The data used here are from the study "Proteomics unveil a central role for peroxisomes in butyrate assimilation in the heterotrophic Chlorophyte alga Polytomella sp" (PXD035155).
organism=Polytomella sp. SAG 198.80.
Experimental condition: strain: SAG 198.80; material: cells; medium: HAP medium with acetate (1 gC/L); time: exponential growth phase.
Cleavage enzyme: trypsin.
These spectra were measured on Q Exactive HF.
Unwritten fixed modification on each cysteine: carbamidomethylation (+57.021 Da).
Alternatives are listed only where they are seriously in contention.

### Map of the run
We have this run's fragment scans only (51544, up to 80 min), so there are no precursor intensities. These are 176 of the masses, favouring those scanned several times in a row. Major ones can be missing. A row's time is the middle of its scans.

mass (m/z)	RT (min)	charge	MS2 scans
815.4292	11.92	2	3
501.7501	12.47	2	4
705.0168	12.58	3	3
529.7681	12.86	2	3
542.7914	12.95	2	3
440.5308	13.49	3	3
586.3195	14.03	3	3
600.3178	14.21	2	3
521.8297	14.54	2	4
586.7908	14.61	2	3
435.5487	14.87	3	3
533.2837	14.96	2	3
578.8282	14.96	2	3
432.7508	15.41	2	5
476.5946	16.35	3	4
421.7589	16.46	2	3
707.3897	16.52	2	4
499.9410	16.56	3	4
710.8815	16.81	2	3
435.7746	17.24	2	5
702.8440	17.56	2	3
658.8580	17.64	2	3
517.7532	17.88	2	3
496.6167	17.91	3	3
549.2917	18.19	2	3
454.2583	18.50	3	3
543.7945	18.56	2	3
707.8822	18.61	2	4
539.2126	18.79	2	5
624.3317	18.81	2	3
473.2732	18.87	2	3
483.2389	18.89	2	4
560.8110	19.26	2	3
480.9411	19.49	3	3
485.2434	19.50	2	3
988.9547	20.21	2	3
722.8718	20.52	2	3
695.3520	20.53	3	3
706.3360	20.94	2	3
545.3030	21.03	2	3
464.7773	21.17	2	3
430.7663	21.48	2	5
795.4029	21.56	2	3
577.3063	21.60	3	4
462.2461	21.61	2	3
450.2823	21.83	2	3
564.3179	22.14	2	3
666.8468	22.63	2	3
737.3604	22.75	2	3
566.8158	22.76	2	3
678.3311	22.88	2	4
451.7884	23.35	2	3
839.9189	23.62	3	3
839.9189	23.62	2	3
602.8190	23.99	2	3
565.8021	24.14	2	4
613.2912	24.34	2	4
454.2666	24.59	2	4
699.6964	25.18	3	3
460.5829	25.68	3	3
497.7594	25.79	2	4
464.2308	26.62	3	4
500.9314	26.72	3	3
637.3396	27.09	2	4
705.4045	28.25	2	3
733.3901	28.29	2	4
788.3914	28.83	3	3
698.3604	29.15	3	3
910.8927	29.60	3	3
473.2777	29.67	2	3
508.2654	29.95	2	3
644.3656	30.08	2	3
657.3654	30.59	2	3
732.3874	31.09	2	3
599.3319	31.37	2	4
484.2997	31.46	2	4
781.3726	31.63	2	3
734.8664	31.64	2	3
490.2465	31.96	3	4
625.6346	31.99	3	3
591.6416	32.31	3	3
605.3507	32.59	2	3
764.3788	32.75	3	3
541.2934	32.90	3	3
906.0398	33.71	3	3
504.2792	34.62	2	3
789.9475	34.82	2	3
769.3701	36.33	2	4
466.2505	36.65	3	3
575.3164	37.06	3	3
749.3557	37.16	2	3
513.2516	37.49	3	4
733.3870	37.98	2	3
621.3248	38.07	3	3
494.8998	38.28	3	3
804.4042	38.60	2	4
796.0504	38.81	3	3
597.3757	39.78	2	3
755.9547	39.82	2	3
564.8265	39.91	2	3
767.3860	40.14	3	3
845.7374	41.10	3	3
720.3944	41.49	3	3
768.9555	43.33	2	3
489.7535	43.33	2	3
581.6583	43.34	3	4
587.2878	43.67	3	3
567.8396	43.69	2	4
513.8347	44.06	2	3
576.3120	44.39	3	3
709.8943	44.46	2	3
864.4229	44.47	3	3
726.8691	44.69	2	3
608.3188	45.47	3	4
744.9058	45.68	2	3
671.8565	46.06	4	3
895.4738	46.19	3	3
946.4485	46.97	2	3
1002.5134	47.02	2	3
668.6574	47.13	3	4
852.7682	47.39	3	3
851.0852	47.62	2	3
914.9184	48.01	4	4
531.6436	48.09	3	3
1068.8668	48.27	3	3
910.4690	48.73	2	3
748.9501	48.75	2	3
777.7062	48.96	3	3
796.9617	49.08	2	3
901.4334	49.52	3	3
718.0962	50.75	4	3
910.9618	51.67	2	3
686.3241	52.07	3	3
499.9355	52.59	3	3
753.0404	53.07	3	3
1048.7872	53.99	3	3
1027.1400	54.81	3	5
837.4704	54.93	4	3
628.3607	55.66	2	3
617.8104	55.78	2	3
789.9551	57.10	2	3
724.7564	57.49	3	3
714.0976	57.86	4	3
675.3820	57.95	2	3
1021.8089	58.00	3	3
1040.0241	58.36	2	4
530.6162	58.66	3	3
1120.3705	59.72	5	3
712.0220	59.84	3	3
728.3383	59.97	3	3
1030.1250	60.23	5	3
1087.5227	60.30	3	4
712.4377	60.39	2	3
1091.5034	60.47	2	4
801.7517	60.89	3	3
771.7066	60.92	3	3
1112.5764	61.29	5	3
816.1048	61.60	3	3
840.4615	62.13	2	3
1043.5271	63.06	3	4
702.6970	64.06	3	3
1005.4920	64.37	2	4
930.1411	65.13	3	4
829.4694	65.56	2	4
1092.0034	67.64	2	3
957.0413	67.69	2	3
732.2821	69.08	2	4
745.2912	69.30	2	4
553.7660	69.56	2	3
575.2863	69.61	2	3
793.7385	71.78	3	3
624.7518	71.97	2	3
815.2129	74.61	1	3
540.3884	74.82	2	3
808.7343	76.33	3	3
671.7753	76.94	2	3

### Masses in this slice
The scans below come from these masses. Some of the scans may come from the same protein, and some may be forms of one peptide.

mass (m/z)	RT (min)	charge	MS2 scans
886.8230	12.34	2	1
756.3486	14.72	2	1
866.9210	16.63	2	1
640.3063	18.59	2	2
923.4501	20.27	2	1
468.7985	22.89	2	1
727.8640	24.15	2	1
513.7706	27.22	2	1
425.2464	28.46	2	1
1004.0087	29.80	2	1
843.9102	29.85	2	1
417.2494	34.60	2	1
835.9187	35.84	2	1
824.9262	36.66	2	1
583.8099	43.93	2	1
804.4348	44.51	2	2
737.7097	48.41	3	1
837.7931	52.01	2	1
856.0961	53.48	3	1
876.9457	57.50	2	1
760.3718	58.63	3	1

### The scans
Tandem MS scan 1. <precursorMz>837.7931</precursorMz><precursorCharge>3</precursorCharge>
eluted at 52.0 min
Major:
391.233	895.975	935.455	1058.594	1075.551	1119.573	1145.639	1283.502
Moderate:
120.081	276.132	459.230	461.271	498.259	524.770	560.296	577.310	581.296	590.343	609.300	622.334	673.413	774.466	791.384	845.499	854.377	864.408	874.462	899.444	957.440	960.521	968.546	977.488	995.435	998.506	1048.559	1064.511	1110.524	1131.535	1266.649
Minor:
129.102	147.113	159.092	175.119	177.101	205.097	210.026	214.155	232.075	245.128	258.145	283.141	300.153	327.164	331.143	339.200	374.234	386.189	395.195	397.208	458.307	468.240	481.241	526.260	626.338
Hits: {"HTELQPTQIAFVSGGVAALGSSLVK via the M+1 peak": "90%"}
Peak identities: y13 at 1145.639 | b8 at 935.455 | b10 at 1119.573 | b5 at 609.300 | y9 at 845.499 | b10(2+) at 560.296 | b11 at 1266.649 | y6 at 590.343 | b9(2+) at 524.770 | b9 at 1048.559 | y8 at 774.466 | b8-18(2+) at 459.230 | immonium F at 120.081 | b7-18(2+) at 395.195 | b8(2+) at 468.240 | y1 at 147.113 | b4 at 481.241 | internal QPT at 327.164 | internal LGS at 258.145 | y1-18 at 129.102 | internal LQP at 339.200

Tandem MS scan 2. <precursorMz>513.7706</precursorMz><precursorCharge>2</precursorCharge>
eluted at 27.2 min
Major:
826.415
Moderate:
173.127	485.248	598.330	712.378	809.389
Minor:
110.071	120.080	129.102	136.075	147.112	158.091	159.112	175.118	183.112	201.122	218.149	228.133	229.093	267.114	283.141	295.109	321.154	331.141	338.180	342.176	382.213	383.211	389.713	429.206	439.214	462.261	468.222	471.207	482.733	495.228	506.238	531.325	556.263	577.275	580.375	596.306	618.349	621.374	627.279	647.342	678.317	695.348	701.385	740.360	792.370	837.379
Hits: {"SINNIFYR": "99%"}
Peak identities: y6 at 826.415 | y6-17 at 809.389 | y3 at 485.248 | a2 at 173.127 | y5 at 712.378 | y4 at 598.330 | y1 at 175.118 | y2 at 338.180 | y3-17 at 468.222 | b2 at 201.122 | y5-17 at 695.348 | internal INN at 342.176 | internal NN at 229.093 | immonium Y at 136.075 | y2-17 at 321.154 | immonium F at 120.080 | internal IN at 228.133 | b4 at 429.206 | y1-17 at 158.091 | b2-18 at 183.112

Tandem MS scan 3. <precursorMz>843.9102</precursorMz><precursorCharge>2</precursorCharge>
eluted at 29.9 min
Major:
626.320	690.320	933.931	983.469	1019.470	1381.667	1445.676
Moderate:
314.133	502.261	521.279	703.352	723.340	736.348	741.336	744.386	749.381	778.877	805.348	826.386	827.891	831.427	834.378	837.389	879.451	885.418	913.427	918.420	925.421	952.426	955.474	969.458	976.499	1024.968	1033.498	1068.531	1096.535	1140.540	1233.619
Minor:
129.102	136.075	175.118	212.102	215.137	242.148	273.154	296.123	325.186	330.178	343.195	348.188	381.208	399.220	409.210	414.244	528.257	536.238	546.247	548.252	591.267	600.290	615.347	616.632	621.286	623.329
Hits: {"LQPDTITLDPDM(+15.99)VGR": "98%"}
Peak identities: y6 at 690.320 | y13 at 1445.676 | y6-64 at 626.320 | y9 at 1019.470 | y11 at 1233.619 | y9-64 at 955.474 | y8 at 918.420 | y7 at 805.348 | internal PDT at 314.133 | y14-17(2+) at 778.877 | y13(2+) at 723.340 | y1 at 175.118 | internal PDT-18 at 296.123 | b2 at 242.148 | y4-64 at 414.244

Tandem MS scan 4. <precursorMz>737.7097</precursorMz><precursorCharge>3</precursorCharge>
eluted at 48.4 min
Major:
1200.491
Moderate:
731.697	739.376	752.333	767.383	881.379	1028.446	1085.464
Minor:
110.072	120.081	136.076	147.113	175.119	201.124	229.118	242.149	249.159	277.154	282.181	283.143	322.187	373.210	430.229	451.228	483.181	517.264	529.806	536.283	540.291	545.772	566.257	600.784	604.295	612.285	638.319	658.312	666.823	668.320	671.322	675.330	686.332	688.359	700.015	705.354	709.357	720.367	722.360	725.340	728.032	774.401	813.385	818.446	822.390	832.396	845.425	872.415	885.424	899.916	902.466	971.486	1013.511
Hits: {"HSIMQAVLQATQQVASSGPEK via the M+1 peak": "95%"}
Peak identities: b7 at 767.383 | p-17(3+) at 731.697 | y7 at 675.330 | b6 at 668.320 | y6 at 604.295 | y9-17 at 885.424 | y8 at 774.401 | y9 at 902.466 | y5 at 517.264 | y7-17 at 658.312 | y4 at 430.229 | y3 at 373.210 | y1 at 147.113 | immonium H at 110.072 | b10(2+) at 540.291

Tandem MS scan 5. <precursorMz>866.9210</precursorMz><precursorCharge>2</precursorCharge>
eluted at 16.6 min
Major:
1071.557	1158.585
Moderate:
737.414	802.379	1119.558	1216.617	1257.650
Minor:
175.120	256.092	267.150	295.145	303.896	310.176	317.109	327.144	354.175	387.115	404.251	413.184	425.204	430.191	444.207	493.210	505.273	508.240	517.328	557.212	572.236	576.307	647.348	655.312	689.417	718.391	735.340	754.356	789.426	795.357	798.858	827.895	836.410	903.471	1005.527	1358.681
Hits: {"MAN(+0.98)GTVSPANAAAAASTAR": "55%", "MANGTVSPANAAAAASTAR via the M+1 peak": "35%"}
A deamidated peptide is hard to tell from a heavier isotope of the unmodified one.
Peak identities under the best match: y12 at 1071.557 | y13 at 1158.585 | y14 at 1257.650 | y15 at 1358.681 | y10 at 903.471 | y9 at 789.426 | y8 at 718.391 | y7 at 647.348 | y6 at 576.307 | y1 at 175.120 | internal PANA at 354.175 | y5 at 505.273

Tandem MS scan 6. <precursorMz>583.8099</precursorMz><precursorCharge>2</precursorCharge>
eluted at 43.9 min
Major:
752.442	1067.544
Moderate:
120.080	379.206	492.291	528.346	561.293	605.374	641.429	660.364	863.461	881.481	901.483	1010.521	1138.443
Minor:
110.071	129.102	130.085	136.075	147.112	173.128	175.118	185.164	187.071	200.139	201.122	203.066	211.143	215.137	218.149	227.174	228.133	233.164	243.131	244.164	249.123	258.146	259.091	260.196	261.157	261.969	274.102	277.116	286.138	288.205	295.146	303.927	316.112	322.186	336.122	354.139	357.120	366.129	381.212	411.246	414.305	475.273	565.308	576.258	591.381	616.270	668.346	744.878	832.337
Hits: {"VGEEFLIGFR": "99%"}
Peak identities: y9 at 1067.544 | y6 at 752.442 | y7 at 881.481 | y4 at 492.291 | y8 at 1010.521 | y5 at 605.374 | y3 at 379.206 | immonium F at 120.080 | y1 at 175.118 | a2 at 129.102 | internal FL-28 at 233.164 | internal GE at 187.071 | internal EF-28 at 249.123 | internal GEE at 316.112 | internal EF at 277.116 | internal FL at 261.157 | internal LI at 227.174 | y2 at 322.186 | b3 at 286.138 | internal EE at 259.091 | a3 at 258.146

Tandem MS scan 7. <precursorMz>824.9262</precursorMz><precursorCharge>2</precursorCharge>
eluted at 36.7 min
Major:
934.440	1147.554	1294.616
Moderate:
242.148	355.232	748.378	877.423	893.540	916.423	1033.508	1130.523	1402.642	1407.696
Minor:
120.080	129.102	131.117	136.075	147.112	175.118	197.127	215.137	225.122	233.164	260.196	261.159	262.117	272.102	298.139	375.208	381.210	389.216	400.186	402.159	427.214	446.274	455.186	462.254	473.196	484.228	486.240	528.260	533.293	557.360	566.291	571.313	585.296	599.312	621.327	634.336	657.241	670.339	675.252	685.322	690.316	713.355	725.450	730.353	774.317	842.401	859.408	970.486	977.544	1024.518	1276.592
Hits: {"LQLFNVGENTASDIK": "99%"}
Peak identities: y9 at 934.440 | y12 at 1294.616 | y11 at 1147.554 | y13 at 1407.696 | y10 at 1033.508 | b2 at 242.148 | y7 at 748.378 | y11-17 at 1130.523 | y9-18 at 916.423 | y8 at 877.423 | b3 at 355.232 | y6 at 634.336 | y5 at 533.293 | y4 at 462.254 | b5-17 at 599.312 | y1-18 at 129.102 | y2 at 260.196 | b2-17 at 225.122 | y8-18 at 859.408 | internal QLF at 389.216 | internal FN at 262.117 | y1 at 147.112 | immonium F at 120.080 | internal LF at 261.159 | internal LF-28 at 233.164 | internal GENT at 402.159

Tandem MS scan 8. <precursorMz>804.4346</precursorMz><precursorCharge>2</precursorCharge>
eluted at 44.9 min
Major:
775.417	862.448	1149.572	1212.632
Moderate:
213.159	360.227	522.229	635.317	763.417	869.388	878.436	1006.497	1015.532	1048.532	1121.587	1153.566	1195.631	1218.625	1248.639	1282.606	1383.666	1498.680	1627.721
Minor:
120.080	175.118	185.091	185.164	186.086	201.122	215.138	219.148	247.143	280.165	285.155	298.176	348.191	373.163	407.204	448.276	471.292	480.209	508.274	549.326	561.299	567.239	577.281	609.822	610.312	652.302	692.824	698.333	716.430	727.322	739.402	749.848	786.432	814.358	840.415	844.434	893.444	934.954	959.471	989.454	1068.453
Hits: {"LYLPPAIISYDAGSK": "90%"}
Peak identities: y12 at 1218.625 | y11 at 1121.587 | y12(2+) at 609.822 | y8 at 840.415 | y7 at 727.322 | y11(2+) at 561.299

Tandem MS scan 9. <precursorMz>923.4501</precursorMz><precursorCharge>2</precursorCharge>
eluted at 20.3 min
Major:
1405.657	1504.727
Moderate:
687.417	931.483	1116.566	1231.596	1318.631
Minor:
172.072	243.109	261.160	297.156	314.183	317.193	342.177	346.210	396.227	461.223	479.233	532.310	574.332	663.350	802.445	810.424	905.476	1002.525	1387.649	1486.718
Hits: {"GNAVVSSDNAEDISAVAAR": "99%"}
Peak identities: y14 at 1405.657 | y15 at 1504.727 | y13 at 1318.631 | y11 at 1116.566 | y12 at 1231.596 | y9 at 931.483 | y7 at 687.417 | y14-18 at 1387.649 | y8 at 802.445 | y10 at 1002.525 | b3 at 243.109 | y15-18 at 1486.718 | y6 at 574.332 | b4 at 342.177 | y3 at 317.193 | b2 at 172.072 | a4 at 314.183

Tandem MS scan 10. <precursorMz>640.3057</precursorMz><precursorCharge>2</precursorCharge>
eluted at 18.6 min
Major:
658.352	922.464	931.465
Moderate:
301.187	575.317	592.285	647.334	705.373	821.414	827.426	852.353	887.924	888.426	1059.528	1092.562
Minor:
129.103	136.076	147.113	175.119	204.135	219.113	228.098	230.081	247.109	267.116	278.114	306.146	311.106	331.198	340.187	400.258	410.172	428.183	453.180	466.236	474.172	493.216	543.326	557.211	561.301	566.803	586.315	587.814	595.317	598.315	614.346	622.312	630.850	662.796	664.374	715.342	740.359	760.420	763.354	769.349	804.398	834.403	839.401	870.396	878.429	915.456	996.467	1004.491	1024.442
Hits: {"GYGAPEIVTCGR": "99%"}
Peak identities: y8 at 931.465 | y10 at 1059.528 | y6 at 705.373 | y5 at 592.285 | immonium Y at 136.076 | b3 at 278.114 | y4 at 493.216 | y7 at 834.403 | y1 at 175.119 | y8(2+) at 466.236

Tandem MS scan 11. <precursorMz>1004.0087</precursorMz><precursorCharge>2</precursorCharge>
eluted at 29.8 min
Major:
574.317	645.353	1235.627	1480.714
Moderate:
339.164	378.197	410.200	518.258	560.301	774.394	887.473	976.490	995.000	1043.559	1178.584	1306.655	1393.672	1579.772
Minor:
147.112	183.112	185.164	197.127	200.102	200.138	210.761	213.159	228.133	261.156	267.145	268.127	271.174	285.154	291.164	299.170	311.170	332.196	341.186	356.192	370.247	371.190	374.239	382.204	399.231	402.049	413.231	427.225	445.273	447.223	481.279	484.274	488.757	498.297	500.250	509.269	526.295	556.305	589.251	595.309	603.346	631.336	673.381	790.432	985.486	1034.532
Hits: {"QVGAAVSSAGGSFLEAPVSGSK via the M+1 peak": "99%"}
Peak identities: y6 at 574.317 | y16 at 1480.714 | y13 at 1235.627 | y7 at 645.353 | y15 at 1393.672 | y14 at 1306.655 | y17 at 1579.772 | b5-17 at 410.200 | y12 at 1178.584 | b4-17 at 339.164 | y4 at 378.197 | y9 at 887.473 | y8 at 774.394 | p-17(2+) at 995.000 | b5 at 427.225 | y10 at 1034.532 | b6-17 at 509.269 | b7-18 at 595.309 | internal VGAA at 299.170 | a2 at 200.138 | y6-18 at 556.305 | b2 at 228.133 | b6 at 526.295 | internal FL at 261.156 | b4 at 356.192 | a6 at 498.297 | b3-18 at 267.145 | y3 at 291.164 | b3 at 285.154 | internal GAA at 200.102 | a5 at 399.231 | b3-17 at 268.127 | internal PV at 197.127 | y1 at 147.112

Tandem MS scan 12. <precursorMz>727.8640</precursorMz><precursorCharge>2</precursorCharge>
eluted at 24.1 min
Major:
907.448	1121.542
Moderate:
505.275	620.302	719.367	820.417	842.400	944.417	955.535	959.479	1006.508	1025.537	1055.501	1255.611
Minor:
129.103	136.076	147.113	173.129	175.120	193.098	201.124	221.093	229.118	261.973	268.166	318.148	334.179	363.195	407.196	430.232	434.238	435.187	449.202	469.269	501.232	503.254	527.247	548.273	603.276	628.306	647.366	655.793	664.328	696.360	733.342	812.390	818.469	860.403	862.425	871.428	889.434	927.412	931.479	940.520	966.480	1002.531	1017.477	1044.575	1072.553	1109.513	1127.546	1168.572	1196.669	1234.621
Hits: {"GYIDVSTVDAATSR": "99%"}
Peak identities: y9 at 907.448 | y11 at 1121.542 | y10 at 1006.508 | y8 at 820.417 | y5 at 505.275 | y7 at 719.367 | y6 at 620.302 | y12 at 1234.621 | y9-18 at 889.434 | internal TV-28 at 173.129 | a2 at 193.098 | immonium Y at 136.076 | b2 at 221.093 | b4 at 449.202 | internal TV at 201.124 | y1 at 175.120 | y6-17 at 603.276 | internal ID at 229.118 | b5 at 548.273 | y4 at 434.238 | b3 at 334.179 | y3 at 363.195

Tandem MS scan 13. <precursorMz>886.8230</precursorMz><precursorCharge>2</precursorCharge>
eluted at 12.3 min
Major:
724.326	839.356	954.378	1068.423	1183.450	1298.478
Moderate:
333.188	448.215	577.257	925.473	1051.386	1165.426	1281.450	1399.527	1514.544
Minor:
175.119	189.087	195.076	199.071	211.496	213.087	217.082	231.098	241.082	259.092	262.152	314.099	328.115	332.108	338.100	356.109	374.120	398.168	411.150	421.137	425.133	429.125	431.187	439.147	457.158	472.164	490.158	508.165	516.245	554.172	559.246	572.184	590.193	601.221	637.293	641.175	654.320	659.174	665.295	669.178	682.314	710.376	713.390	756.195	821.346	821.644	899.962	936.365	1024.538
Hits: {"EEDTDDNDDFEDASR": "99%"}
Peak identities: y11 at 1298.478 | y9 at 1068.423 | y10 at 1183.450 | y6 at 724.326 | y7 at 839.356 | y8 at 954.378 | y13 at 1514.544 | y12 at 1399.527 | y5 at 577.257 | y4 at 448.215 | y11-17 at 1281.450 | y3 at 333.188 | b3-18 at 356.109 | b2-18 at 241.082 | y8-18 at 936.365 | y7-18 at 821.346 | b4-18 at 457.158 | a2 at 231.098 | y2 at 262.152 | y5-18 at 559.246 | internal DT at 217.082 | b2 at 259.092 | y1 at 175.119 | internal DTD-18 at 314.099 | internal DTD at 332.108 | internal DT-18 at 199.071 | internal DT-28 at 189.087 | b5-18 at 572.184 | y4-17 at 431.187 | b3 at 374.120 | b5 at 590.193

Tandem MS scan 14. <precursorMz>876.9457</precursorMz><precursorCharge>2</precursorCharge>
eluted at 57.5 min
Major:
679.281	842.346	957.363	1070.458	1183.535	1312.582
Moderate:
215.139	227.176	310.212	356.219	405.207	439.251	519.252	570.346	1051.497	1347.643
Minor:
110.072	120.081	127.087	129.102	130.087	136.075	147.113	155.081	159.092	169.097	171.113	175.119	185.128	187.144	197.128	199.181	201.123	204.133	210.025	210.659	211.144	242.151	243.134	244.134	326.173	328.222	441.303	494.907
Hits: {"LTLLELLDYCNSGGGK": "99%"}
Peak identities: y11 at 1183.535 | y12 at 1312.582 | y8 at 842.346 | y10 at 1070.458 | y9 at 957.363 | y7 at 679.281 | b3-18 at 310.212 | y6 at 519.252 | y5 at 405.207 | b2 at 215.139 | b5 at 570.346 | internal LLE at 356.219 | internal LL at 227.176 | b2-18 at 197.128 | b4 at 441.303 | immonium Y at 136.075 | internal LE at 243.134 | b3 at 328.222 | internal LL-28 at 199.181 | a2 at 187.144 | y1-18 at 129.102 | y1 at 147.113 | y1-17 at 130.087 | y2 at 204.133

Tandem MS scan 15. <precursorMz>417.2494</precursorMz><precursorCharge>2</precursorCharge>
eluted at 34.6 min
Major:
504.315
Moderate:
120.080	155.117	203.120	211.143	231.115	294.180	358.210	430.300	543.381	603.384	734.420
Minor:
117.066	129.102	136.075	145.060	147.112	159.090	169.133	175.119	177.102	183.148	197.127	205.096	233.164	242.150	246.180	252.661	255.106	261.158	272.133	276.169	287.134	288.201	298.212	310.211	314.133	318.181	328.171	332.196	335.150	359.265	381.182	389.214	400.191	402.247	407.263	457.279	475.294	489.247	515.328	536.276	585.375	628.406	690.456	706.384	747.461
Hits: {"VMVPLFK": "99%"}
Peak identities: y4 at 504.315 | y5 at 603.384 | y2 at 294.180 | a2 at 203.120 | y6 at 734.420 | internal PLF at 358.210 | b2 at 231.115 | internal PL at 211.143 | immonium F at 120.080 | y3 at 407.263 | internal PL-28 at 183.148 | y1 at 147.112 | internal VPLF at 457.279 | y1-18 at 129.102 | y2-18 at 276.169 | internal VP at 197.127 | internal VPL at 310.211 | internal LF at 261.158 | internal LF-28 at 233.164 | internal VP-28 at 169.133 | y4(2+) at 252.661

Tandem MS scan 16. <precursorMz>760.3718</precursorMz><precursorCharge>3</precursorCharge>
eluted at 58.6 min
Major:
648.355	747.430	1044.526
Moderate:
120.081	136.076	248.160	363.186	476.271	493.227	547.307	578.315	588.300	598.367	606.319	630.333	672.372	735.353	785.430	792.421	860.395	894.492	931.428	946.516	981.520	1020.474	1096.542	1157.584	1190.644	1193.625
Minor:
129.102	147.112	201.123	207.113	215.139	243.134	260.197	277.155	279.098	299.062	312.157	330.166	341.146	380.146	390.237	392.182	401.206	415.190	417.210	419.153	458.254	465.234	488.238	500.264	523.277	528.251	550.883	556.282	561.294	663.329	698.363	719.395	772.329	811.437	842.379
Hits: {"LTDYLIEGDYDSFVTALDTK": "99%"}
Peak identities: y6 at 648.355 | y7 at 747.430 | y9 at 981.520 | b5 at 606.319 | y10 at 1096.542 | y5 at 547.307 | b9 at 1020.474 | y8 at 894.492 | b4 at 493.227 | y2 at 248.160 | y3 at 363.186 | immonium F at 120.081 | y4 at 476.271 | immonium Y at 136.076 | b5-18 at 588.300 | a5 at 578.315 | internal TDY at 380.146 | b6 at 719.395 | a4 at 465.234 | internal DYL at 392.182 | b3 at 330.166 | y4-18 at 458.254 | y1-18 at 129.102 | internal DY at 279.098 | b3-18 at 312.157 | internal YL at 277.155 | y1 at 147.112 | b2 at 215.139 | internal VT at 201.123 | internal YLI at 390.237 | internal IE at 243.134

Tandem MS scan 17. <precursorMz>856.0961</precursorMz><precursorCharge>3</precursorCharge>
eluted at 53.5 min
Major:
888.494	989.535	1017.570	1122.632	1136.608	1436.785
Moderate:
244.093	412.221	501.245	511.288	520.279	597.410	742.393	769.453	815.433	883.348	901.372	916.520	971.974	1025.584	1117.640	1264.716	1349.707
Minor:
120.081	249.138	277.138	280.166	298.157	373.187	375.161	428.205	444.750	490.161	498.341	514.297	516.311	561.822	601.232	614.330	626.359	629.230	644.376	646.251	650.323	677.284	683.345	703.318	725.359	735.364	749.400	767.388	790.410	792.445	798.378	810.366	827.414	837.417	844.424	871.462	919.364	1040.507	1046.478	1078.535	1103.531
Hits: {"DQMDGVSSVPTVNVFTPFQQIQK via the M+1 peak": "90%"}
Peak identities: y7 at 888.494 | y9 at 1136.608 | y8 at 989.535 | y14-17(2+) at 815.433 | y11 at 1349.707 | internal PTVN at 412.221 | internal PFQQ at 501.245 | internal PTVNV at 511.288 | b9-18 at 901.372 | b2 at 244.093 | internal PFQQIQ at 742.393 | b6 at 646.251 | internal PFQQI at 614.330 | y7-17 at 871.462 | y7(2+) at 444.750 | y4 at 516.311 | internal PFQ at 373.187 | b6-17 at 629.230 | y5 at 644.376 | immonium F at 120.081 | b4 at 490.161

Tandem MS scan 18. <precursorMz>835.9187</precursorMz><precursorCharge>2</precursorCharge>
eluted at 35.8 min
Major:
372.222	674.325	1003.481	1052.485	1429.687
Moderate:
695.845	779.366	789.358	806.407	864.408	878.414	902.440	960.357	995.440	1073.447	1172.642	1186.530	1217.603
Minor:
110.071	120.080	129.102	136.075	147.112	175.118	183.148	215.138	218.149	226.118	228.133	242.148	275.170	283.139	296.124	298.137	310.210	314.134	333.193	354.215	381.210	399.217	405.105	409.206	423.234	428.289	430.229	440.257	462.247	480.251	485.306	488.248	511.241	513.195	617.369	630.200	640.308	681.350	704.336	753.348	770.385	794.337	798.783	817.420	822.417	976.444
Compared with scan 3, the neutral mass is about 15.98 Da lighter. The peaks in common include scan 3's b2 and y1. Shifted by that mass: that scan's y6 to 674.325, y7 to 789.358, y8 to 902.440, y9 to 1003.481, y13 to 1429.687.
Hits: {"LQPDTITLDPDMVGR": "99%"}
Peak identities: y6 at 674.325 | y13 at 1429.687 | y9 at 1003.481 | y11 at 1217.603 | y7 at 789.358 | y8 at 902.440 | y4 at 462.247 | y1 at 175.118 | internal PDT at 314.134 | b2 at 242.148 | internal PDT-18 at 296.124

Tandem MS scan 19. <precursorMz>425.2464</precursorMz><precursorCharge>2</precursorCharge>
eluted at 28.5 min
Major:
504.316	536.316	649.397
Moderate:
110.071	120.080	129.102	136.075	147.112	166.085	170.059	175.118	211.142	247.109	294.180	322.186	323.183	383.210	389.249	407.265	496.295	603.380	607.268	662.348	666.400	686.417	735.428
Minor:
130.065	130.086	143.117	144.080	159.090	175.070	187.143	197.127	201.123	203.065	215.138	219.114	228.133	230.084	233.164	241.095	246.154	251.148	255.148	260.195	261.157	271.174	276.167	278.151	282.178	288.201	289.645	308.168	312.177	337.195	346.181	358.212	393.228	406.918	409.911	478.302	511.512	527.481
Relative to scan 15, the neutral mass is about 15.99 Da heavier. Shared peaks include scan 15's y1, y2, y3, y4 and y5. Moved by the same mass: scan 15's b2 to 247.109.
Hits: {"VM(+15.99)VPLFK": "99%"}
Peak identities: y4 at 504.316 | y5 at 603.380 | y2 at 294.180 | immonium F at 120.080 | y1-18 at 129.102 | b2 at 247.109 | y6-64 at 686.417 | y3 at 407.265 | y1 at 147.112 | internal PLF at 358.212 | y1-17 at 130.086 | a2 at 219.114 | b3 at 346.181 | y2-18 at 276.167 | b3-64 at 282.178

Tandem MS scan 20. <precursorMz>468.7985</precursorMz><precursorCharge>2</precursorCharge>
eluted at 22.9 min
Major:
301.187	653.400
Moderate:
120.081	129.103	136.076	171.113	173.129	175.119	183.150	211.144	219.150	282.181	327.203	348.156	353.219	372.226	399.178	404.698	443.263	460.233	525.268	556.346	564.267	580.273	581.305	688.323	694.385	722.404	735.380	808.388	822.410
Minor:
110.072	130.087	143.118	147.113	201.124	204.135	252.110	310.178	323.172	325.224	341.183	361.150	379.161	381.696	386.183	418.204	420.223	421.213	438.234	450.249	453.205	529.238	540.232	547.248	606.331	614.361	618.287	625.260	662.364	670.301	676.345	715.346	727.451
Hits: {"VALPIAAPGK": "99%"}
Peak identities: y7 at 653.400 | y3 at 301.187 | y5 at 443.263 | y7(2+) at 327.203 | b2 at 171.113 | internal ALP at 282.181 | internal PIAA at 353.219 | y4 at 372.226 | y6 at 556.346 | y1-18 at 129.103 | y1 at 147.113 | a2 at 143.118 | y2 at 204.135 | y1-17 at 130.087

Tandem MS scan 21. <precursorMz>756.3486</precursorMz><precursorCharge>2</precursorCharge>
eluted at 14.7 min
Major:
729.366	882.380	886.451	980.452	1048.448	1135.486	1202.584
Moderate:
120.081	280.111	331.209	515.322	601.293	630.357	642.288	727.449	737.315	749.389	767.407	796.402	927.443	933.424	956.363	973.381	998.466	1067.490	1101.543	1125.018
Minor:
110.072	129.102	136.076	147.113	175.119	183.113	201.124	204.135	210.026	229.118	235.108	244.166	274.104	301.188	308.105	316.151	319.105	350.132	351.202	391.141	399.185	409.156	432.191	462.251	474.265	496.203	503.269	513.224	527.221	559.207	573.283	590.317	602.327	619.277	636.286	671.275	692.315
Hits: {"CFTSQHFQVAER via the M+2 peak": "99%"}
Peak identities: b9 at 1135.486 | y10 at 1202.584 | y7 at 886.451 | y6 at 749.389 | y9 at 1101.543 | a2 at 280.111 | immonium F at 120.081 | y1 at 175.119 | b3 at 409.156 | y5 at 602.327 | b2 at 308.105 | immonium H at 110.072 | y4 at 474.265 | b3-18 at 391.141

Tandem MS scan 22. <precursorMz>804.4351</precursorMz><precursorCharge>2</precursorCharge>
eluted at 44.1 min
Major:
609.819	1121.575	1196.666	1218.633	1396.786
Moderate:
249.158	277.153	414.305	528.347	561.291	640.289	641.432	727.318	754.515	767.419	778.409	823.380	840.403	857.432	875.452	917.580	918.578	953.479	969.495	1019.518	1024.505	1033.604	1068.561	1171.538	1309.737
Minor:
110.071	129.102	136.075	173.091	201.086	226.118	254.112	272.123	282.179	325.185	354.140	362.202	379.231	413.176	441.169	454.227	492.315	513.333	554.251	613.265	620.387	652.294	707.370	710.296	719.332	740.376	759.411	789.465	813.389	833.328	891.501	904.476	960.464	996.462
The same precursor as scan 8. Recurring here: scan 8's y7, y8, y11, y11(2+), y12 and y12(2+).
Hits: {"LYLPPAIISYDAGSK": "99%"}
Peak identities: y11 at 1121.575 | y12 at 1218.633 | y12(2+) at 609.819 | y8 at 840.403 | y7 at 727.318 | y9 at 953.479 | b2 at 277.153 | a2 at 249.158 | y11(2+) at 561.291 | y8-17 at 823.380 | y6 at 640.289 | internal PPAII at 492.315 | internal LPPA at 379.231 | immonium Y at 136.075 | y4 at 362.202 | internal PAI at 282.179 | y7-17 at 710.296 | y1-18 at 129.102

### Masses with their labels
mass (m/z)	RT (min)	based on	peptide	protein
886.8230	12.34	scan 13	EEDTDDNDDFEDASR	Translocon-associated protein subunit alpha (A0A7S0V245)
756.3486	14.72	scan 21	CFTSQHFQVAER via the M+2 peak	Serine/threonine protein phosphatase 2A regulatory subunit (A0A7S0VDR4)
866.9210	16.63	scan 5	MAN(+0.98)GTVSPANAAAAASTAR (uncertain)	Serine/threonine protein phosphatase 2A regulatory subunit (A0A7S0VDR4)
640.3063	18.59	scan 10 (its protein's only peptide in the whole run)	GYGAPEIVTCGR	Uncharacterized protein (A0A7S0VM47) (rests on one peptide)
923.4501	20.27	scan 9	GNAVVSSDNAEDISAVAAR	ATP-grasp domain-containing protein (A0A7S0V287)
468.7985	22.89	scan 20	VALPIAAPGK	Uncharacterized protein (A0A7S0Y986)
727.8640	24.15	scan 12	GYIDVSTVDAATSR	Uncharacterized protein (A0A7S0Y986)
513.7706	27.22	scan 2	SINNIFYR	Serine/threonine protein phosphatase 2A regulatory subunit (A0A7S0VDR4)
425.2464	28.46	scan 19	VM(+15.99)VPLFK	Serine/threonine protein phosphatase 2A regulatory subunit (A0A7S0VDR4)
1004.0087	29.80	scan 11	QVGAAVSSAGGSFLEAPVSGSK via the M+1 peak	Uncharacterized protein (A0A7S0Y986)
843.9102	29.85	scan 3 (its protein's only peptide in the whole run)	LQPDTITLDPDM(+15.99)VGR	BING4 C-terminal domain-containing protein (A0A7S0V4M6) (rests on one peptide)
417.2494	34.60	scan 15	VMVPLFK	Serine/threonine protein phosphatase 2A regulatory subunit (A0A7S0VDR4)
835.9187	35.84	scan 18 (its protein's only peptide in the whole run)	LQPDTITLDPDMVGR	BING4 C-terminal domain-containing protein (A0A7S0V4M6) (rests on one peptide)
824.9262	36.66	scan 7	LQLFNVGENTASDIK	Translocon-associated protein subunit alpha (A0A7S0V245)
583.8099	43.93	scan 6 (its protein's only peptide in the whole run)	VGEEFLIGFR	Uncharacterized protein (A0A7S0URC3) (rests on one peptide)
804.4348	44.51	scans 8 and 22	LYLPPAIISYDAGSK	Translocon-associated protein subunit alpha (A0A7S0V245)
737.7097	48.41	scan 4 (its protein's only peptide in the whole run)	HSIMQAVLQATQQVASSGPEK via the M+1 peak	Uncharacterized protein (A0A7S0URC3) (rests on one peptide)
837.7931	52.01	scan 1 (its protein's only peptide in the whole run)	HTELQPTQIAFVSGGVAALGSSLVK via the M+1 peak	Mitochondrial carrier protein (A0A7S0UU78) (rests on one peptide)
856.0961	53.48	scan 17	DQMDGVSSVPTVNVFTPFQQIQK via the M+1 peak	Translocon-associated protein subunit alpha (A0A7S0V245)
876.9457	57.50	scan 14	LTLLELLDYCNSGGGK	Serine/threonine protein phosphatase 2A regulatory subunit (A0A7S0VDR4)
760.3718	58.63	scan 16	LTDYLIEGDYDSFVTALDTK	WW domain-containing protein (A0A7S0UVU5)

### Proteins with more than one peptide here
- Scans 2, 5, 14, 15, 19 and 21: 5 peptides of Serine/threonine protein phosphatase 2A regulatory subunit (PPAR00522_LOCUS14656, A0A7S0VDR4, Polytomella parva). These scans cover residues 111-126, 243-250, 363-369, 374-385 and 481-499 of its 501 residues.
- Scans 4 and 6: 2 peptides of Uncharacterized protein (PPAR00522_LOCUS5817, A0A7S0URC3, Polytomella parva). These scans cover residues 38-47 and 195-215 of its 489 residues.
- Scans 7, 8, 13, 17 and 22: 4 peptides of Translocon-associated protein subunit alpha (PPAR00522_LOCUS13544, A0A7S0V245, Polytomella parva). These scans cover residues 27-41, 65-79 and 123-160 of its 222 residues.
- Scans 11, 12 and 20: 3 peptides of Uncharacterized protein (PPAR00522_LOCUS3661, A0A7S0Y986, Polytomella parva). These scans cover residues 79-88 and 177-212 of its 374 residues.